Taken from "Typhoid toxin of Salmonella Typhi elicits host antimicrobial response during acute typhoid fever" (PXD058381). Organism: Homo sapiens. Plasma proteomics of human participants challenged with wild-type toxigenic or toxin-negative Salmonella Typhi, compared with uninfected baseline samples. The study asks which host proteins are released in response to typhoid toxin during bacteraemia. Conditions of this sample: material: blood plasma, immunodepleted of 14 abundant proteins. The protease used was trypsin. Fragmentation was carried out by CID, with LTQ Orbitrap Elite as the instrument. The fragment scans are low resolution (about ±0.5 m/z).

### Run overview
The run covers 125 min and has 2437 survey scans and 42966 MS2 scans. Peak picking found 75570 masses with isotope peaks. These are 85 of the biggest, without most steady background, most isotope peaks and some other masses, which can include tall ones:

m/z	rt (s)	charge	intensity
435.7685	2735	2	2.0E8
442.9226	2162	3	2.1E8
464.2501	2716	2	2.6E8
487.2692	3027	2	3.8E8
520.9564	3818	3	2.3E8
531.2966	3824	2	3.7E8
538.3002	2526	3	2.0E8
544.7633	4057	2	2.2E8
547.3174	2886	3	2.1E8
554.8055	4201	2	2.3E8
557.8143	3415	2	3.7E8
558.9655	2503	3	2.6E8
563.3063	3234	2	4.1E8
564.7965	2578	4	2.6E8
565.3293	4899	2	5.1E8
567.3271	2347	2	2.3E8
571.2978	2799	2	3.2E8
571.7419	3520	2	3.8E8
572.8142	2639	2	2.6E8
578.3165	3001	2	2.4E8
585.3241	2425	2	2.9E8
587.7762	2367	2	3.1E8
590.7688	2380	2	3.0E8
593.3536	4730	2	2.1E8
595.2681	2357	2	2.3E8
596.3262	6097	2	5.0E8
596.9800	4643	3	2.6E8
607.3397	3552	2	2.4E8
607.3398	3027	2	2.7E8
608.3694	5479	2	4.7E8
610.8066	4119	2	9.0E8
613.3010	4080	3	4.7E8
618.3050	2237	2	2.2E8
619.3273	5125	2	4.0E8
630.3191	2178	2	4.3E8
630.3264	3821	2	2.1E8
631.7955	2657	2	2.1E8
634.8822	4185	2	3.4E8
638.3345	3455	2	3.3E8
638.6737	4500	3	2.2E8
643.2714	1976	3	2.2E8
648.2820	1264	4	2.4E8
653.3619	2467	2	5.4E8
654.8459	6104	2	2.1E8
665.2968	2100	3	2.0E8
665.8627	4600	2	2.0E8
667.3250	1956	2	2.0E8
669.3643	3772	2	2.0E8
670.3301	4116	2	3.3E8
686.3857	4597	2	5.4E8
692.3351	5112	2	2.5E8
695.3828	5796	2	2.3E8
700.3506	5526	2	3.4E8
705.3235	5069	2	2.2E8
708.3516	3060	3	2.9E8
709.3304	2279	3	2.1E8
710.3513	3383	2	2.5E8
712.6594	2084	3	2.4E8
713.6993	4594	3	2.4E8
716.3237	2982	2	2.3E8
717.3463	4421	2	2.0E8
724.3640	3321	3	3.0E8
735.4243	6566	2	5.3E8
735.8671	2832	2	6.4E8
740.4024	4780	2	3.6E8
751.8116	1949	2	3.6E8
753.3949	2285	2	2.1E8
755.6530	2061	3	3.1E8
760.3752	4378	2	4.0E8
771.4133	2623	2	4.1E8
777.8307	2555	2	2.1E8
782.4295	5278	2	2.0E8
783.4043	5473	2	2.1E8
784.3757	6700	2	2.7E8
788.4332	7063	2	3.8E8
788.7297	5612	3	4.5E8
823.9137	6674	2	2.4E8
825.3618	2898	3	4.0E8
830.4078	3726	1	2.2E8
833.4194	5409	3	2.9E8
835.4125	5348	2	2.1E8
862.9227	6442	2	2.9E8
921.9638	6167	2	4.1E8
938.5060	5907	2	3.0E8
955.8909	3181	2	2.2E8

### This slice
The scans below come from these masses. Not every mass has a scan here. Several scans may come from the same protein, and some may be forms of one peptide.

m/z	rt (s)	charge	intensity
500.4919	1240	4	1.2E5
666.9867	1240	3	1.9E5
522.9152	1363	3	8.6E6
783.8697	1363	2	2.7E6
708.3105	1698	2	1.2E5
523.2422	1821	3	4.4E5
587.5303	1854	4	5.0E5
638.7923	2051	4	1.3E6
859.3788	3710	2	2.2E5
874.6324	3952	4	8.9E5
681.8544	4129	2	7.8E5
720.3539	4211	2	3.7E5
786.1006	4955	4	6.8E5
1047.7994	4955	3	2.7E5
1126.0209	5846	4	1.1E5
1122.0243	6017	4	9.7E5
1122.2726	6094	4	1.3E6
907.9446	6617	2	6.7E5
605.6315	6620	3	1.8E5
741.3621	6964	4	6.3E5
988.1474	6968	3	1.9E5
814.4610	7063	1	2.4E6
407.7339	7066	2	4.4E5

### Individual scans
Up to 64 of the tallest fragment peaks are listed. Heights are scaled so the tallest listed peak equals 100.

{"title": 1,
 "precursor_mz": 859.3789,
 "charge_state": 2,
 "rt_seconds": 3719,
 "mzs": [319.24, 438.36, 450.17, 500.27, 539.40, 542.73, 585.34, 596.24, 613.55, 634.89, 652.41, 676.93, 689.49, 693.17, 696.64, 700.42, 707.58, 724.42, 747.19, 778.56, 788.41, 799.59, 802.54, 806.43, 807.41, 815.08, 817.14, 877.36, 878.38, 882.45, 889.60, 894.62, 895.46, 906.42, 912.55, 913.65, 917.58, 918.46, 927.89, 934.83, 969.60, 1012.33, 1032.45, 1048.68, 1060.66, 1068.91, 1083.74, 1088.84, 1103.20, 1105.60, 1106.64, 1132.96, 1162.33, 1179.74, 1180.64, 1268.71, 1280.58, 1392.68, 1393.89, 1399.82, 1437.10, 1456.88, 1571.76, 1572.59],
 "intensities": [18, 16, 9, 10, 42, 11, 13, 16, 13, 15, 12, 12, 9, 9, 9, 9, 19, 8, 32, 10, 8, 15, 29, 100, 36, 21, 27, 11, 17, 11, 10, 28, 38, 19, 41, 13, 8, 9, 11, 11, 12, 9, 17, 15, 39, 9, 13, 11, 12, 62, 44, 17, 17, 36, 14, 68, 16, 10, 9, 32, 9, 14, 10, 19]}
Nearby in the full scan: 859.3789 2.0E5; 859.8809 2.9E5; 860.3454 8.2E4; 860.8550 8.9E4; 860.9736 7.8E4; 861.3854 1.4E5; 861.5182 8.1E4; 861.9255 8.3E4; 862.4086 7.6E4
Matches:
- NGFMYGNQPGLTMC(+57.02)K (near certain, 99%)
From: Ceruloplasmin (CP, P00450)
Assigned peaks: 806.43: y7, 1268.71: y11, 1105.60: y10, 1106.64: y10 iso1, 539.40: y4, 912.55: b8, 895.46: b8-NH3, 1179.74: b11, 807.41: y7 iso1, 1399.82: y12, 802.54: y14++, 319.24: b3, 1280.58: b12, 438.36: y3, 1048.68: y9, 634.89: y11++, 1180.64: b11 iso1, 913.65: b8 iso1, 585.34: a5, 652.41: y5 or b6-H2O, 1571.76: b14, 450.17: b4, 700.42: y12++, 917.58: y8-NH3

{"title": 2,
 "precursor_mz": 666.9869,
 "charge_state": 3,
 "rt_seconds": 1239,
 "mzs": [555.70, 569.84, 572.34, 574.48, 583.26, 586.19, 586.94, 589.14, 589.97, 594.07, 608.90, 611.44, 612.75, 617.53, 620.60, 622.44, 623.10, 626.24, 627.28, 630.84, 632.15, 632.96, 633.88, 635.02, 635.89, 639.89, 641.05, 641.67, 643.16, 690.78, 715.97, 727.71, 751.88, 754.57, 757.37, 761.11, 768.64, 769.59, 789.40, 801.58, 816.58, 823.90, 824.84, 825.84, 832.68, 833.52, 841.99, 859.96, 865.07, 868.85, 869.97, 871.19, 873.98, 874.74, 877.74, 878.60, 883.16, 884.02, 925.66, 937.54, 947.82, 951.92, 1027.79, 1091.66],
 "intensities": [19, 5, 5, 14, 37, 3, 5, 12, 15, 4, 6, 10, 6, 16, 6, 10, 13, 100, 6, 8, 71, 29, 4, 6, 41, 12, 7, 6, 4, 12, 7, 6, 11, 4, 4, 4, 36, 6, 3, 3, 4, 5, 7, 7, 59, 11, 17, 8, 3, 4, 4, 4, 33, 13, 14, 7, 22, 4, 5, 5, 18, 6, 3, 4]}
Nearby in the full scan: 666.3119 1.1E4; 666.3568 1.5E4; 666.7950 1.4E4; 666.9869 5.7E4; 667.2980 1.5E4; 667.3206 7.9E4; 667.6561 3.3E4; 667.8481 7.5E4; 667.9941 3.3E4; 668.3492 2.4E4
Matches:
- NMATRPYSIHAHGVQTES (near certain, 99%)
From: Ceruloplasmin (CP, P00450)
Assigned peaks: 632.15: b17+++, 832.68: b15++, 583.26: y11++, 768.64: b14++, 873.98: b16-H2O++, 883.16: b16++, 947.82: b17++, 841.99: y15++, 574.48: y11-H2O++ or b5, 877.74: y16++, 589.14: b16+++, 690.78: b12++, 757.37: y7

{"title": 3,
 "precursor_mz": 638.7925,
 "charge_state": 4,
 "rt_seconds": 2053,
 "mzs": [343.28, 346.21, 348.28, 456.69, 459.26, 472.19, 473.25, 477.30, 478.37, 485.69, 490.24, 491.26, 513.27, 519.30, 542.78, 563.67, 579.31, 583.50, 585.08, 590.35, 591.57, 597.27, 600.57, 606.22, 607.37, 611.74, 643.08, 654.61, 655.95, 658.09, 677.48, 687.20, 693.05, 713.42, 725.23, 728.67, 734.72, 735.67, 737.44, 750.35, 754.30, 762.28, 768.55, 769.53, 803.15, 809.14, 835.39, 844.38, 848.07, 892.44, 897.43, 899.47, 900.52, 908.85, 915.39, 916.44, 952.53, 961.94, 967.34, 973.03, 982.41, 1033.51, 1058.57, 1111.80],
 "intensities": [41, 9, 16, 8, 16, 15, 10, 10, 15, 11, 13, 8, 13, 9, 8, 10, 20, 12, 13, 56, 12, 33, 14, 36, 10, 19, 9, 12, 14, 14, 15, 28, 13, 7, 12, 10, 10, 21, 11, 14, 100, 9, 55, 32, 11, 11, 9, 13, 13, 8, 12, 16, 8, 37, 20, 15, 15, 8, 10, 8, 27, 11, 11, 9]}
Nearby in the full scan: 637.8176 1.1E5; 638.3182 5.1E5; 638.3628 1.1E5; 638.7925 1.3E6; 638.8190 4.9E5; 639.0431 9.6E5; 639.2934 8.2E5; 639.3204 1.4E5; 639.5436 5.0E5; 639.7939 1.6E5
Matches:
- (+27.99)-TYSDHPEKVNKDDEEFIESNK (long shot, 35%)
- another sequence or form (likely, 65%)
From: Ceruloplasmin (CP, P00450), if the peptide is right
Assigned peaks: 754.30: y19+++, 590.35: y5, 908.85: b15++, 606.22: b15+++, 348.28: y3, 459.26: y4-H2O, 677.48: y11++, 848.07: y14++, 737.44: y6, 477.30: y4, 734.72: y12++

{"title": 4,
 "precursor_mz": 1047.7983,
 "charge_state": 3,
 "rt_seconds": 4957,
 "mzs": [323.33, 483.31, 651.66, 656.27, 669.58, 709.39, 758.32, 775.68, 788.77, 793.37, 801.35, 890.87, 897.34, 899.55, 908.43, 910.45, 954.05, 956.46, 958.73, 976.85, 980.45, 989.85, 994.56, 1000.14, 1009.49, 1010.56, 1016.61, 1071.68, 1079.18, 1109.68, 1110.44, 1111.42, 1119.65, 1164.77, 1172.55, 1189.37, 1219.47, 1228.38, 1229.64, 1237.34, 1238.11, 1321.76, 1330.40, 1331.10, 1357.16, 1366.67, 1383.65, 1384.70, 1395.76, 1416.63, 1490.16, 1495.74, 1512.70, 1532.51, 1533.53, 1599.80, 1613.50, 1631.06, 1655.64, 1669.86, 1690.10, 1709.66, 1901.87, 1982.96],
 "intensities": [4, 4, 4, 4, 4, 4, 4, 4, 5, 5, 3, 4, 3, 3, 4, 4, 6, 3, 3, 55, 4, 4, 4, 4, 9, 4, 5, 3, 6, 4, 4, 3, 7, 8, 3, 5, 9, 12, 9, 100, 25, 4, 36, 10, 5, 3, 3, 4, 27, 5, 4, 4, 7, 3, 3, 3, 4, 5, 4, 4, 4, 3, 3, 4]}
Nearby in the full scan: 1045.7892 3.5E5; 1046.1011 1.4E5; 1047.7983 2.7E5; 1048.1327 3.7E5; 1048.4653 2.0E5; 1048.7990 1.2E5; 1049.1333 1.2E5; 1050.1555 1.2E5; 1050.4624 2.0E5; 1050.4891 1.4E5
Matches:
- TLHMWPDTEGTFNVEC(+57.02)LTTDHYTGGMK (very likely, 90%)
From: Ceruloplasmin (CP, P00450)
Assigned peaks: 1237.34: y22++, 976.85: y25+++, 1330.40: y23++, 1395.76: y24++, 1228.38: y22-H2O++, 1009.49: y9, 1416.63: b12, 793.37: y7, 1110.44: y10, 656.27: y6, 1010.56: y9 iso1, 483.31: b4, 908.43: y8, 1383.65: y12

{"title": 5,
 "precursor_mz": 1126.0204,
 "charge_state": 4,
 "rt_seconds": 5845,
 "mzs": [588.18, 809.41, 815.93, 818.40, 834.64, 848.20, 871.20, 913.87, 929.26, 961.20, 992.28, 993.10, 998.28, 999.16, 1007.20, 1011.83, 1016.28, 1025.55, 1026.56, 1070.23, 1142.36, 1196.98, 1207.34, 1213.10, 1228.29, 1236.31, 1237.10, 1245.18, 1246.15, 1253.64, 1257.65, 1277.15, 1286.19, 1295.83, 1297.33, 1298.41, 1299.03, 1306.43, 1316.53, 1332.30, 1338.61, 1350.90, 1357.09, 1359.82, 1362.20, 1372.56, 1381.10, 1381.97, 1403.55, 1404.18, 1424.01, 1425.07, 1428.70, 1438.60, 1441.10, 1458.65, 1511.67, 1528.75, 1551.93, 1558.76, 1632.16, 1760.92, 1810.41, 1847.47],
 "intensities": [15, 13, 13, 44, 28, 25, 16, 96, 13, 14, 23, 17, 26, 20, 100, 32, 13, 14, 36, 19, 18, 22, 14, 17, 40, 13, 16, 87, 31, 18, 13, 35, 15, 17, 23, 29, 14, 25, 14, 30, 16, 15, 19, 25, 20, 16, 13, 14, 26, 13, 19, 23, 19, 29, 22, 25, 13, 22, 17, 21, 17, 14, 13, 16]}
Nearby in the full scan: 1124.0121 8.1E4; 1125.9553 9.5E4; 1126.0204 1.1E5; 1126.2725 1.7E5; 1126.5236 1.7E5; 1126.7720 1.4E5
Matches:
- RDTANLFPQTSLTLHMWPDTEGTFNVEC(+57.02)LTTDHYTGGM(+15.99)K (very likely, 90%)
From: Ceruloplasmin (CP, P00450)
Assigned peaks: 1007.20: b17++, 913.87: b16++, 1245.18: y22++, 818.40: b7, 1228.29: b21++, 1026.56: b9-NH3, 1403.55: y24++ or b37+++, 1196.98: y21++, 1528.75: y13 or y26++, 1558.76: b14, 1428.70: b13-NH3 or b25-H2O++, 1632.16: b28++, 1551.93: b27++, 1025.55: y9 or b9-H2O, 1381.10: b24++, 809.41: y7, 1511.67: y13-NH3

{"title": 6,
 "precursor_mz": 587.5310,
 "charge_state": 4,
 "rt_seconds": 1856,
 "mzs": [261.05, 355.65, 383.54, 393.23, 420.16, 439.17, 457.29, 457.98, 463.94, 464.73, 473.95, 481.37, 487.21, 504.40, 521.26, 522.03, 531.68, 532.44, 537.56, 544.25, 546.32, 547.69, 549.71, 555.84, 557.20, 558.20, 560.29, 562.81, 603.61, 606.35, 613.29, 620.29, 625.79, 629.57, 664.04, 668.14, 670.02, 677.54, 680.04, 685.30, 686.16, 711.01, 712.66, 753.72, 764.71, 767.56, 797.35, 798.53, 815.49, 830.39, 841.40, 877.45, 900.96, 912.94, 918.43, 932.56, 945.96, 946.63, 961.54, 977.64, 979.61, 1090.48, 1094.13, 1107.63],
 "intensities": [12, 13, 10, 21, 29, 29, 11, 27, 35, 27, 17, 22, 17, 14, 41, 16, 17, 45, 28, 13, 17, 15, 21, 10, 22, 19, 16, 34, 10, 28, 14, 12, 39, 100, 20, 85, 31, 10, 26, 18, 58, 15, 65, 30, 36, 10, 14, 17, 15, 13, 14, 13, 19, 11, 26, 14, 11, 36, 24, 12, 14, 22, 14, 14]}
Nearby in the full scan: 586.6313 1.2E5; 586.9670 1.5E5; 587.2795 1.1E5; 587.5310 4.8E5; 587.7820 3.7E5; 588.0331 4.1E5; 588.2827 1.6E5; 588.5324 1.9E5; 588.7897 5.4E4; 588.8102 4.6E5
Matches:
- VNKDDEEFIESNKMHAIN(+0.98)GR (long shot, 35%)
- VNKDDEEFIESN(+0.98)KMHAINGR (long shot, 5%)
- another sequence or form (toss-up, 60%)
From: Ceruloplasmin (CP, P00450), if the peptide is right
Assigned peaks under the best match: 629.57: y11++, 668.14: y6 or b17+++, 686.16: y12++, 521.26: y9++, 420.16: y11+++, 439.17: b4-H2O, 1090.48: b9, 711.01: b12++, 830.39: b7, 457.29: b4, 945.96: y16++

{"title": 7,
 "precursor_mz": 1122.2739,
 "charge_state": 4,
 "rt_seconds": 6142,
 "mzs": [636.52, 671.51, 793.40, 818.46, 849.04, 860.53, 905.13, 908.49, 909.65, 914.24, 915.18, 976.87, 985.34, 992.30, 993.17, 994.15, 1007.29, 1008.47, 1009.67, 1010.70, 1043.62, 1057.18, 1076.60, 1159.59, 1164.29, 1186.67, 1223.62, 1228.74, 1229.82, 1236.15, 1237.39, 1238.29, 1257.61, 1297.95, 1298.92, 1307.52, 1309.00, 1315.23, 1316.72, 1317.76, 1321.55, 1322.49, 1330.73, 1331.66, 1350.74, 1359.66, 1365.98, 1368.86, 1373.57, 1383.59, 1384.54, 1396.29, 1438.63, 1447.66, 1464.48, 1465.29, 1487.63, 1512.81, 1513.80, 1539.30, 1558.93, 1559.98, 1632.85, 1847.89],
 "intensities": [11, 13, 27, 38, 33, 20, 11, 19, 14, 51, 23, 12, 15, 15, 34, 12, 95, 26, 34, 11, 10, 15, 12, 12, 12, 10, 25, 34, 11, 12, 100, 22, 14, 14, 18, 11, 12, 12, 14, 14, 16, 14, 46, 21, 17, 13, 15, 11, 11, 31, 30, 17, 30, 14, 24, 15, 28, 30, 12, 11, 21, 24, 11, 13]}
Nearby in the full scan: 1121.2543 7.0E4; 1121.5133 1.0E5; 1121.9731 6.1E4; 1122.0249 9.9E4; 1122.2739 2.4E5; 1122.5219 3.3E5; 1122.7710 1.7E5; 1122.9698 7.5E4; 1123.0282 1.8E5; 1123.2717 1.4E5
Matches:
- RDTANLFPQTSLTLHMWPDTEGTFNVEC(+57.02)LTTDHYTGGMK selected as M+1 (likely, 65%)
- RDTANLFPQTSLTLHMWPDTEGTFN(+0.98)VEC(+57.02)LTTDHYTGGMK (long shot, 10%)
- another sequence or form (long shot, 25%)
From: Ceruloplasmin (CP, P00450), if the peptide is right
Assigned peaks under the best match: 1237.39: y22++, 1007.29: b17++, 914.24: b16++, 818.46: b7, 1009.67: y9, 1383.59: y12, 1384.54: y12 iso1, 1512.81: y13, 1487.63: b26++, 793.40: y7, 1223.62: y11, 1464.48: y25++, 1559.98: b14 iso1, 1558.93: b14, 908.49: y8, 1316.72: a12, 909.65: y8 iso1, 671.51: b6, 1513.80: y13 iso1, 1307.52: b23++, 1010.70: y9 iso1, 1043.62: b9

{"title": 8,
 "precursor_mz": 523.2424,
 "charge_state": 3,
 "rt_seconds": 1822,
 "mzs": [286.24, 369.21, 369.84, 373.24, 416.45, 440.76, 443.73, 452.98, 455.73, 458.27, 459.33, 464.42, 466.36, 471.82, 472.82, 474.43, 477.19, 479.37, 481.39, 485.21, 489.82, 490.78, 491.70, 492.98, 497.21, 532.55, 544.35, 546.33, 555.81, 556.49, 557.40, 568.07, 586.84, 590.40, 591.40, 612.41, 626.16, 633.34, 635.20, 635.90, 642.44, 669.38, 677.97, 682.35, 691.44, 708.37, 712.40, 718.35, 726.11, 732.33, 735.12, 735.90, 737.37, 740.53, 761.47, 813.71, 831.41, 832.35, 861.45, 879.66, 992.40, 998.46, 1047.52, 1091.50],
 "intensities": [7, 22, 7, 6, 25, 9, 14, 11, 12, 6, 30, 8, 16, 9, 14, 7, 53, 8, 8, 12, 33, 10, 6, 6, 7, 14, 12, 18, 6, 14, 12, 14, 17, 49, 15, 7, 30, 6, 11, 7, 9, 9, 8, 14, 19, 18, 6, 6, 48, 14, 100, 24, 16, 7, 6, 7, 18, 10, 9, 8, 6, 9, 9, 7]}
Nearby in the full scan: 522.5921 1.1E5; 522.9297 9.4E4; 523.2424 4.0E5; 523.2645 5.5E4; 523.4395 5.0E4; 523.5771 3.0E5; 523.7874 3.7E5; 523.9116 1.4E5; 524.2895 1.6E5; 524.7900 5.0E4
Matches:
- VN(+0.98)KDDEEFIESNK (toss-up, 60%)
- another sequence or form (toss-up, 40%)
From: Ceruloplasmin (CP, P00450), if the peptide is right
Assigned peaks: 735.12: y12++, 477.19: y4, 590.40: y5, 726.11: y12-H2O++, 489.82: b8++, 459.33: y4-H2O, 416.45: b7++, 369.21: y6++, 546.33: b9++, 831.41: b7, 737.37: y6, 591.40: y5 iso1, 832.35: b7 iso1, 1091.50: b9, 458.27: b4, 555.81: y9++

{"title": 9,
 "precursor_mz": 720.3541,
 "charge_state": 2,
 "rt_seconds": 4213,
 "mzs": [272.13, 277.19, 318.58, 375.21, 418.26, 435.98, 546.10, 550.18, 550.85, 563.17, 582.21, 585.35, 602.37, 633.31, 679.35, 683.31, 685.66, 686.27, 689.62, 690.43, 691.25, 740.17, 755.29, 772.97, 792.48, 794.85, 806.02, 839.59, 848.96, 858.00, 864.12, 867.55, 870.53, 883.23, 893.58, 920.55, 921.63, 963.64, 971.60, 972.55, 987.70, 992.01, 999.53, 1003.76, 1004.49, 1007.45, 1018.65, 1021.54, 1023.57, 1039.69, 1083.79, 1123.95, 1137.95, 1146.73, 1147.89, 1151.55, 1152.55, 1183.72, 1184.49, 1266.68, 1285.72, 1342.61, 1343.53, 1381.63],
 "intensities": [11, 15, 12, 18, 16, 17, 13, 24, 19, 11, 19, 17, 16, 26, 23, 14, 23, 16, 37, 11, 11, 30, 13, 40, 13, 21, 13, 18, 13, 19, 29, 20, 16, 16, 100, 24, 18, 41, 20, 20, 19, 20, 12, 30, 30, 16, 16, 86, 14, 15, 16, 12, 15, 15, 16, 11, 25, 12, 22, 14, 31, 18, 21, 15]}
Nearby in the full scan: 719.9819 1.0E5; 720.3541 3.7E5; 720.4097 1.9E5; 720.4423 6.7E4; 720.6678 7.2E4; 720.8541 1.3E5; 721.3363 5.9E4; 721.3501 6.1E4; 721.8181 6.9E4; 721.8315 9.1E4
Matches:
- PGTYQTLEMFPR (near certain, 99%)
From: Ceruloplasmin (CP, P00450)
Assigned peaks: 893.58: y7, 1021.54: y8, 1285.72: y10, 1004.49: b9-NH3 or y8-NH3, 550.18: y4, 679.35: y5, 1184.49: y9, 1342.61: y11, 792.48: y6, 1151.55: b10-NH3, 272.13: y2

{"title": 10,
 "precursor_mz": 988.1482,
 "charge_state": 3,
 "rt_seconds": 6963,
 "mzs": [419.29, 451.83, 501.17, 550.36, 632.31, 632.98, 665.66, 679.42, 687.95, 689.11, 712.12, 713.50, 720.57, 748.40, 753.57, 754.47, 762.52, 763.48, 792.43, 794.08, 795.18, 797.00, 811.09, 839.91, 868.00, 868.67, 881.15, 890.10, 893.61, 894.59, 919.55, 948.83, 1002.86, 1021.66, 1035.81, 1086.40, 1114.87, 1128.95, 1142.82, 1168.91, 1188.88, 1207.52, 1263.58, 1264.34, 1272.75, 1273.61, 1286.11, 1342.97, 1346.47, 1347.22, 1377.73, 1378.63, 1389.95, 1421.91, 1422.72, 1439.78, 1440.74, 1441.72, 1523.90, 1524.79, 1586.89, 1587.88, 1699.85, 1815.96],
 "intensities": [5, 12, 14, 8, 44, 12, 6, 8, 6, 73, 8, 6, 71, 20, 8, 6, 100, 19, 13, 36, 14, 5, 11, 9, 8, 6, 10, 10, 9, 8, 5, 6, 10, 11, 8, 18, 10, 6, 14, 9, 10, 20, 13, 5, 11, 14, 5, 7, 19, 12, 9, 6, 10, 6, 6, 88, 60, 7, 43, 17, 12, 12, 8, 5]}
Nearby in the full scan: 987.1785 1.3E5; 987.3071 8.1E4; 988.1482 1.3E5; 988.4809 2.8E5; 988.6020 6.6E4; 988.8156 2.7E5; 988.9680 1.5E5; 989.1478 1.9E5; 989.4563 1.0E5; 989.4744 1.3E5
Compared with scan 9, the neutral mass is about 1522.73 Da heavier. Recurring here: that scan's y4, y5, y6, y7 and y8.
Matches:
- HRGVYSSDVFDIFPGTYQTLEMFPR (near certain, 99%)
From: Ceruloplasmin (CP, P00450)
Assigned peaks: 762.52: b13++, 1439.78: y12, 689.11: b12++, 720.57: y12++, 1440.74: y12 iso1, 632.31: b11++, 1523.90: b13, 794.08: y13++, 1207.52: b21++, 1346.47: b23++, 1086.40: b19++, 1524.79: b13 iso1, 1142.82: b20++, 501.17: b9++, 792.43: y6, 1263.58: b11, 1586.89: y13, 1587.88: y13 iso1, 451.83: b8++, 1272.75: b22++, 1021.66: y8, 811.09: b14++, 890.10: b16++, 881.15: b16-H2O++, 893.61: y7, 550.36: y4, 679.42: y5, 1699.85: y14, 1035.81: b18++, 753.57: b13-H2O++, 1422.72: y12-NH3, 419.29: y3

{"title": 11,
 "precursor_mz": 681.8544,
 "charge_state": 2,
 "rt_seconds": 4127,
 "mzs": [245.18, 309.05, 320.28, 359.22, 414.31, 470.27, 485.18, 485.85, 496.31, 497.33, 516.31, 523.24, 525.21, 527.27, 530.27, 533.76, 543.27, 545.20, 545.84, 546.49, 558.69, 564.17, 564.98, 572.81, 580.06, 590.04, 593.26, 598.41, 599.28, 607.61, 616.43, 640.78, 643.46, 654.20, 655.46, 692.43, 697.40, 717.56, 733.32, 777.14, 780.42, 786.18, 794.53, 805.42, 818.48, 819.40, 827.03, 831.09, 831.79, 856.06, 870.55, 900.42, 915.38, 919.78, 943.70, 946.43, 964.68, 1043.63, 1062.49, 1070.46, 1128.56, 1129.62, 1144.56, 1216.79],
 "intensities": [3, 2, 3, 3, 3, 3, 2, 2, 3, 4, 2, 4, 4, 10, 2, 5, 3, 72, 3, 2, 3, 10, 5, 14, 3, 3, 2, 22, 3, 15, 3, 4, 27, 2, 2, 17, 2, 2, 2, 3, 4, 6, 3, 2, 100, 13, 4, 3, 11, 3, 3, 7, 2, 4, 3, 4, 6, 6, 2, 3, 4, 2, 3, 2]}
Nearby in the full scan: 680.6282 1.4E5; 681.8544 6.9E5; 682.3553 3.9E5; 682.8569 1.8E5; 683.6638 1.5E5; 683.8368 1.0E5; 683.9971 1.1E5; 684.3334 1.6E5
Matches:
- RDTANLFPQTSL (near certain, 99%)
From: Ceruloplasmin (CP, P00450)
Assigned peaks: 818.48: b7, 545.20: y5, 643.46: a6, 692.43: y6, 572.81: b10++, 819.40: b7 iso1, 527.27: y5-H2O, 1043.63: b9, 1144.56: b10, 320.28: y3, 915.38: b8

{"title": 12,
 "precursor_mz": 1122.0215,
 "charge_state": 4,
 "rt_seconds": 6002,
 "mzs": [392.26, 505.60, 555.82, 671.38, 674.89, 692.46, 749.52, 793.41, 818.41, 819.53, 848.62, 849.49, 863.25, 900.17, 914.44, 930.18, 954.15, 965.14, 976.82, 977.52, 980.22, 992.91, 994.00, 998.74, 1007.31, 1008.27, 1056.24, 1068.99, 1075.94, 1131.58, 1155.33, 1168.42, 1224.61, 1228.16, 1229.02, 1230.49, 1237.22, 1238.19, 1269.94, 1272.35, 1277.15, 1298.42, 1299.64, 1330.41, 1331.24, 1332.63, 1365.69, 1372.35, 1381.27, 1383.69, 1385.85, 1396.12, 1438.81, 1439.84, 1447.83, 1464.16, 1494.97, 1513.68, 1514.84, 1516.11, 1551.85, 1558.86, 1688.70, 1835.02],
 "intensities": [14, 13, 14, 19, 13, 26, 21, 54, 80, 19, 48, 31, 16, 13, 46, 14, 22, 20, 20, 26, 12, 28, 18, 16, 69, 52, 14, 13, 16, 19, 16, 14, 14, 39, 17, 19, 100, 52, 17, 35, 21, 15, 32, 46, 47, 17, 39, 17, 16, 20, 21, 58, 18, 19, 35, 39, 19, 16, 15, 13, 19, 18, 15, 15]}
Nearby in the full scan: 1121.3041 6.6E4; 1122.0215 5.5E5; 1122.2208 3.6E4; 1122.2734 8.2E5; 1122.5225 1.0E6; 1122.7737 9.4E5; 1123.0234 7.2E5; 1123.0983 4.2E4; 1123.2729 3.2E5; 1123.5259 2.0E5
Against scan 5, the neutral mass is about 16.00 Da lighter. The peaks in common include scan 5's b7, b14, b17++, b21++ and b27++. Shifted by that mass, divided by the ion's charge: scan 5's y7 to 793.41, y22++ to 1237.22.
Matches:
- RDTANLFPQTSLTLHMWPDTEGTFNVEC(+57.02)LTTDHYTGGMK (very likely, 90%)
From: Ceruloplasmin (CP, P00450)
Assigned peaks: 1237.22: y22++, 818.41: b7, 1007.31: b17++, 793.41: y7, 848.62: b15++, 914.44: b16++, 1330.41: y23++, 1464.16: y25++, 1228.16: b21++, 1272.35: y33+++, 692.46: y12++, 976.82: y25+++, 1383.69: y12, 671.38: b6, 819.53: b7 iso1, 1551.85: b27++, 1558.86: b14, 1688.70: b29++, 555.82: y10++, 392.26: y4

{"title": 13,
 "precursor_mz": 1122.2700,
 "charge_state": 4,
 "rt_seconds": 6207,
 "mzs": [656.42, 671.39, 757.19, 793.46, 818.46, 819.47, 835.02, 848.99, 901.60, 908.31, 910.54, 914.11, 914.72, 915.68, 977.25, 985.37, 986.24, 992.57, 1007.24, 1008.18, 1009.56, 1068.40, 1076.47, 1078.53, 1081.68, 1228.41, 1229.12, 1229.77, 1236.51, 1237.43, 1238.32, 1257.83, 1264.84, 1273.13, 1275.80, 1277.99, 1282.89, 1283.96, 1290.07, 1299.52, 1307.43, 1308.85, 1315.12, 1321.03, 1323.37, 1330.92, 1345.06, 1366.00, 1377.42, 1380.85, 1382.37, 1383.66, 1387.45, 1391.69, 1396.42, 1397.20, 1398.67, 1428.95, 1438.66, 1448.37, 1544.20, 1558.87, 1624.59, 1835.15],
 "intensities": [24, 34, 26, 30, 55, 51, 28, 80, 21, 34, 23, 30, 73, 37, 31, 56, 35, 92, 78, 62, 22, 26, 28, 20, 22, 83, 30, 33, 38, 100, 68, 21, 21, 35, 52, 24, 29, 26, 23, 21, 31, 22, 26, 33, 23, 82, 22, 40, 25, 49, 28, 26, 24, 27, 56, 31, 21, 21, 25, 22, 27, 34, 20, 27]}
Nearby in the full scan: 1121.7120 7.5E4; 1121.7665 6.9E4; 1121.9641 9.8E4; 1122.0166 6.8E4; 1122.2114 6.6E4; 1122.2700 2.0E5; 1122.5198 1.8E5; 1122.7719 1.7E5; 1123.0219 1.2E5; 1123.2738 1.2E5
Matches:
- RDTANLFPQTSLTLHMWPDTEGTFN(+0.98)VEC(+57.02)LTTDHYTGGMK (toss-up, 40%)
- RDTANLFPQ(+0.98)TSLTLHMWPDTEGTFNVEC(+57.02)LTTDHYTGGMK (long shot, 20%)
- RDTANLFPQTSLTLHMWPDTEGTFNVEC(+57.02)LTTDHYTGGMK selected as M+1 (long shot, 10%)
- RDTAN(+0.98)LFPQTSLTLHMWPDTEGTFNVEC(+57.02)LTTDHYTGGMK (long shot, 5%)
- another sequence or form (long shot, 25%)
From: Ceruloplasmin (CP, P00450), if the peptide is right
Assigned peaks under the best match: 1237.43: y22++, 1228.41: b21++, 1330.92: y23++, 1007.24: b17++, 1396.42: y24++, 818.46: b7, 1380.85: b24++, 908.31: y8, 1558.87: b14, 671.39: b6, 1307.43: b23++, 793.46: y7, 914.11: b16++, 1835.15: y32++, 1383.66: y12, 1277.99: b33+++, 656.42: y6, 1009.56: y9

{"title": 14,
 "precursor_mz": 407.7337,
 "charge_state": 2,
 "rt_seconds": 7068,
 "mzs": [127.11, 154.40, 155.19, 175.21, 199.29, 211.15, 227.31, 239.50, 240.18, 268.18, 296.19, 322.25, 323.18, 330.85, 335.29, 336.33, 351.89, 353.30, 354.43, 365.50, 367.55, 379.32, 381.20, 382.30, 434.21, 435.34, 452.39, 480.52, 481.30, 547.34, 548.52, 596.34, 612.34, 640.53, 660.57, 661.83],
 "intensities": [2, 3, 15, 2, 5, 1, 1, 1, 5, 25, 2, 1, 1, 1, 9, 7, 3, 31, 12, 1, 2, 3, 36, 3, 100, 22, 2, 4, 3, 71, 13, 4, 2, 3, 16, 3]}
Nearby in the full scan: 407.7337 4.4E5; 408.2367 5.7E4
Matches:
- GPLIVC(+57.02)R (near certain, 99%)
From: Ceruloplasmin (CP, P00450) (or a close relative)
Assigned peaks: 434.21: y3, 547.34: y4, 381.20: b4, 268.18: b3, 435.34: y3 iso1, 660.57: y5, 155.19: b2, 548.52: y4 iso1, 335.29: y2, 240.18: a3, 480.52: b5, 382.30: b4 iso1, 640.53: b6, 379.32: y6++, 175.21: y1, 127.11: a2

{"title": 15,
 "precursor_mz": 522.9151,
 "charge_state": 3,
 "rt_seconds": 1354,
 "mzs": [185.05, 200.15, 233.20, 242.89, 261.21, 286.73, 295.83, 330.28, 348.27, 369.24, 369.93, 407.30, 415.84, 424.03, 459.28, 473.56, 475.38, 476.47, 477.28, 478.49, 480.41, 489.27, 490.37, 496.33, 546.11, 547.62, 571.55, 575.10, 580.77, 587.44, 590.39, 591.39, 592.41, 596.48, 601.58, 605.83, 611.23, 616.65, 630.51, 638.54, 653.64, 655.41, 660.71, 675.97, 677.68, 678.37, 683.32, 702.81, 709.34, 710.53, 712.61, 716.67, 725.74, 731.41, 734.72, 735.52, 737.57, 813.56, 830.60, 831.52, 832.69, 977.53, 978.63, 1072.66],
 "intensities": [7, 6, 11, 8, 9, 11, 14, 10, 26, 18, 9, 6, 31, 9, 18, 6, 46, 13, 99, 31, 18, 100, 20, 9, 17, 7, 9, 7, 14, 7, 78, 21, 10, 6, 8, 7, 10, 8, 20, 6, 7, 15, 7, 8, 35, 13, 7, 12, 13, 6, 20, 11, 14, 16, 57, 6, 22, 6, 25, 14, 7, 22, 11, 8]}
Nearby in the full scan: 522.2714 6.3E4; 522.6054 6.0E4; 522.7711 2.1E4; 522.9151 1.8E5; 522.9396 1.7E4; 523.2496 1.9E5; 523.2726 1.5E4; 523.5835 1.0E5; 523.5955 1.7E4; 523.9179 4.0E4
Matches:
- VNKDDEEFIESNK (near certain, 99%)
From: Ceruloplasmin (CP, P00450)
Assigned peaks: 489.27: b8++, 477.28: y4, 590.39: y5, 734.72: y12++, 677.68: y11++, 415.84: b7++, 348.27: y3, 737.57: y6, 977.53: b8, 591.39: y5 iso1, 369.24: y6++, 459.28: y4-H2O, 480.41: b8-H2O++, 546.11: b9++, 295.83: y5++, 286.73: b5++, 978.63: b8 iso1, 330.28: y3-H2O, 261.21: y2, 1072.66: b9-H2O, 683.32: b6-H2O

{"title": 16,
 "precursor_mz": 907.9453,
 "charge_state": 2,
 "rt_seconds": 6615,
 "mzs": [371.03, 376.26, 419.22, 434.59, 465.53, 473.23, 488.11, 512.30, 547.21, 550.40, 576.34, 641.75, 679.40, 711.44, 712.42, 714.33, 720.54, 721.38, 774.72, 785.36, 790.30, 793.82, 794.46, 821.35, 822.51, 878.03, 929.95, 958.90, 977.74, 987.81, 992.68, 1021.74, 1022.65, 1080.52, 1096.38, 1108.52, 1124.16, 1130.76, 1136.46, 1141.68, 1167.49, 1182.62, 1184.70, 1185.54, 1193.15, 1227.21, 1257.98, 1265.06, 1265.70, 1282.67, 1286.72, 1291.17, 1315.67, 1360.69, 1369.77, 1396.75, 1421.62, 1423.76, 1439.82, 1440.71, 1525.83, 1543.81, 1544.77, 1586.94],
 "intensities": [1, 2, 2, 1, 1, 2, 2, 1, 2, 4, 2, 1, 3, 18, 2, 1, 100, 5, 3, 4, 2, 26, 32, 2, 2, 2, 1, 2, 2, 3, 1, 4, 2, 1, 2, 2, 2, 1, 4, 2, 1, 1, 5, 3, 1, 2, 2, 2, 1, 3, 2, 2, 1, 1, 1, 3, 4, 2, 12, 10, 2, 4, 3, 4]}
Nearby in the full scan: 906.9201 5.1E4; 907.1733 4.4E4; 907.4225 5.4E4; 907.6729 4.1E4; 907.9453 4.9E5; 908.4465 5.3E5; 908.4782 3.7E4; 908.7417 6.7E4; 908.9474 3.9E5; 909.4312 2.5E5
Relative to scan 9, this peptide measures about 375.18 Da heavier. Recurring here: scan 9's y4, y5, y8 and y9.
Matches:
- DIFPGTYQTLEMFPR (near certain, 99%)
From: Ceruloplasmin (CP, P00450)
Assigned peaks: 720.54: y12++, 794.46: b7, 793.82: y13++, 711.44: y12-H2O++, 1439.82: y12, 1440.71: y12 iso1, 1184.70: y9, 1543.81: b13, 1586.94: y13, 1021.74: y8, 550.40: y4, 1544.77: b13 iso1, 1185.54: y9 iso1, 1396.75: b12, 679.40: y5, 419.22: y3, 1022.65: y8 iso1, 1265.70: b11

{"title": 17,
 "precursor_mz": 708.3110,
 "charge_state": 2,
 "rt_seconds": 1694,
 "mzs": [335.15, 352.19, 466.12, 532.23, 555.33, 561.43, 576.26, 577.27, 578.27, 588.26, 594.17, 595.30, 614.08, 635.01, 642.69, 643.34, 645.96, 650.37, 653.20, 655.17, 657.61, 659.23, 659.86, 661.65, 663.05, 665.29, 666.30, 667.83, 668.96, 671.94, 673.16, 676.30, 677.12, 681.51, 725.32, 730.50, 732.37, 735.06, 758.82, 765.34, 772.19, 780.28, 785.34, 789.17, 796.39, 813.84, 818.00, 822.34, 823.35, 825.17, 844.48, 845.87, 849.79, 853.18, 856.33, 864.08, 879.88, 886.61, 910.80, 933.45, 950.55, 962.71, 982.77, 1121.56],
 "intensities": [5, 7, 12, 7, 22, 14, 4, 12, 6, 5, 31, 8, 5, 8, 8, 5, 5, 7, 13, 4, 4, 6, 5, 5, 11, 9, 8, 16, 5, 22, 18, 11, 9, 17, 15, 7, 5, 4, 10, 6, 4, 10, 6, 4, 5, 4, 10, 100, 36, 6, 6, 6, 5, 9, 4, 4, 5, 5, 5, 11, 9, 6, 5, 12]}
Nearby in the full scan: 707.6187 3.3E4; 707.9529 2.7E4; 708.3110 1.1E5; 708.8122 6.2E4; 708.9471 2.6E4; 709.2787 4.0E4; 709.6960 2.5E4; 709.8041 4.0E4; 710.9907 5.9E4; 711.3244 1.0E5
Matches:
- MYGNQPGLTM(+15.99)C(+57.02)K (near certain, 99%)
From: Ceruloplasmin (CP, P00450)
Assigned peaks: 822.34: y7, 823.35: y7 iso1, 594.17: b5, 555.33: y4, 725.32: y6, 561.43: y10++, 1121.56: y10, 577.27: b5-NH3, 466.12: b4, 933.45: y8-NH3, 950.55: y8, 642.69: y11++, 595.30: b5 iso1, 650.37: y5-H2O, 352.19: b3, 844.48: b8-NH3, 578.27: b5-NH3 iso1, 576.26: b5-H2O

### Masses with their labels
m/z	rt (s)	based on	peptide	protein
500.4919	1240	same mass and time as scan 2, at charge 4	NMATRPYSIHAHGVQTES	CP
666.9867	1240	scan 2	NMATRPYSIHAHGVQTES	CP
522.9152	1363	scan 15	VNKDDEEFIESNK	CP
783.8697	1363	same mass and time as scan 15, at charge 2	VNKDDEEFIESNK	CP
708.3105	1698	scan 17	MYGNQPGLTM(+15.99)C(+57.02)K	CP
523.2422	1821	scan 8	VN(+0.98)KDDEEFIESNK (uncertain)	CP, if the peptide is right
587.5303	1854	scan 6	VNKDDEEFIESNKMHAIN(+0.98)GR (only a guess)	CP, if the peptide is right
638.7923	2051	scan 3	(+27.99)-TYSDHPEKVNKDDEEFIESNK (only a guess)	CP, if the peptide is right
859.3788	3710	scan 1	NGFMYGNQPGLTMC(+57.02)K	CP
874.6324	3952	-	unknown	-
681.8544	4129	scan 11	RDTANLFPQTSL	CP
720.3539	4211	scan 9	PGTYQTLEMFPR	CP
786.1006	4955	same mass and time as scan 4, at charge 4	TLHMWPDTEGTFNVEC(+57.02)LTTDHYTGGMK	CP
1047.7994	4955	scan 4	TLHMWPDTEGTFNVEC(+57.02)LTTDHYTGGMK	CP
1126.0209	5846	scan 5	RDTANLFPQTSLTLHMWPDTEGTFNVEC(+57.02)LTTDHYTGGM(+15.99)K	CP
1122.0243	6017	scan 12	RDTANLFPQTSLTLHMWPDTEGTFNVEC(+57.02)LTTDHYTGGMK	CP
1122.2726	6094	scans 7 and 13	RDTANLFPQTSLTLHMWPDTEGTFNVEC(+57.02)LTTDHYTGGMK selected as M+1 (uncertain)	CP, if the peptide is right
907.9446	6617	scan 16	DIFPGTYQTLEMFPR	CP
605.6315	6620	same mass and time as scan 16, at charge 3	DIFPGTYQTLEMFPR	CP
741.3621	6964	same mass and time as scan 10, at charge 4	HRGVYSSDVFDIFPGTYQTLEMFPR	CP
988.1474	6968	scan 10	HRGVYSSDVFDIFPGTYQTLEMFPR	CP
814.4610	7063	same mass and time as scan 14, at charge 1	GPLIVC(+57.02)R	CP (or a close relative)
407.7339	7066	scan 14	GPLIVC(+57.02)R	CP (or a close relative)

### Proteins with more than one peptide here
- Scans 1, 2, 4, 5, 9, 10, 11, 12, 14, 15, 16 and 17: 11 peptides of Ceruloplasmin (CP, P00450). These scans cover residues 624-638, 672-710, 826-843, 895-901, 945-957 and 1007-1031 of its 1065 residues. 1 of the peptides could also come from a close relative. Scans 3, 6, 7, 8 and 13 may belong here too.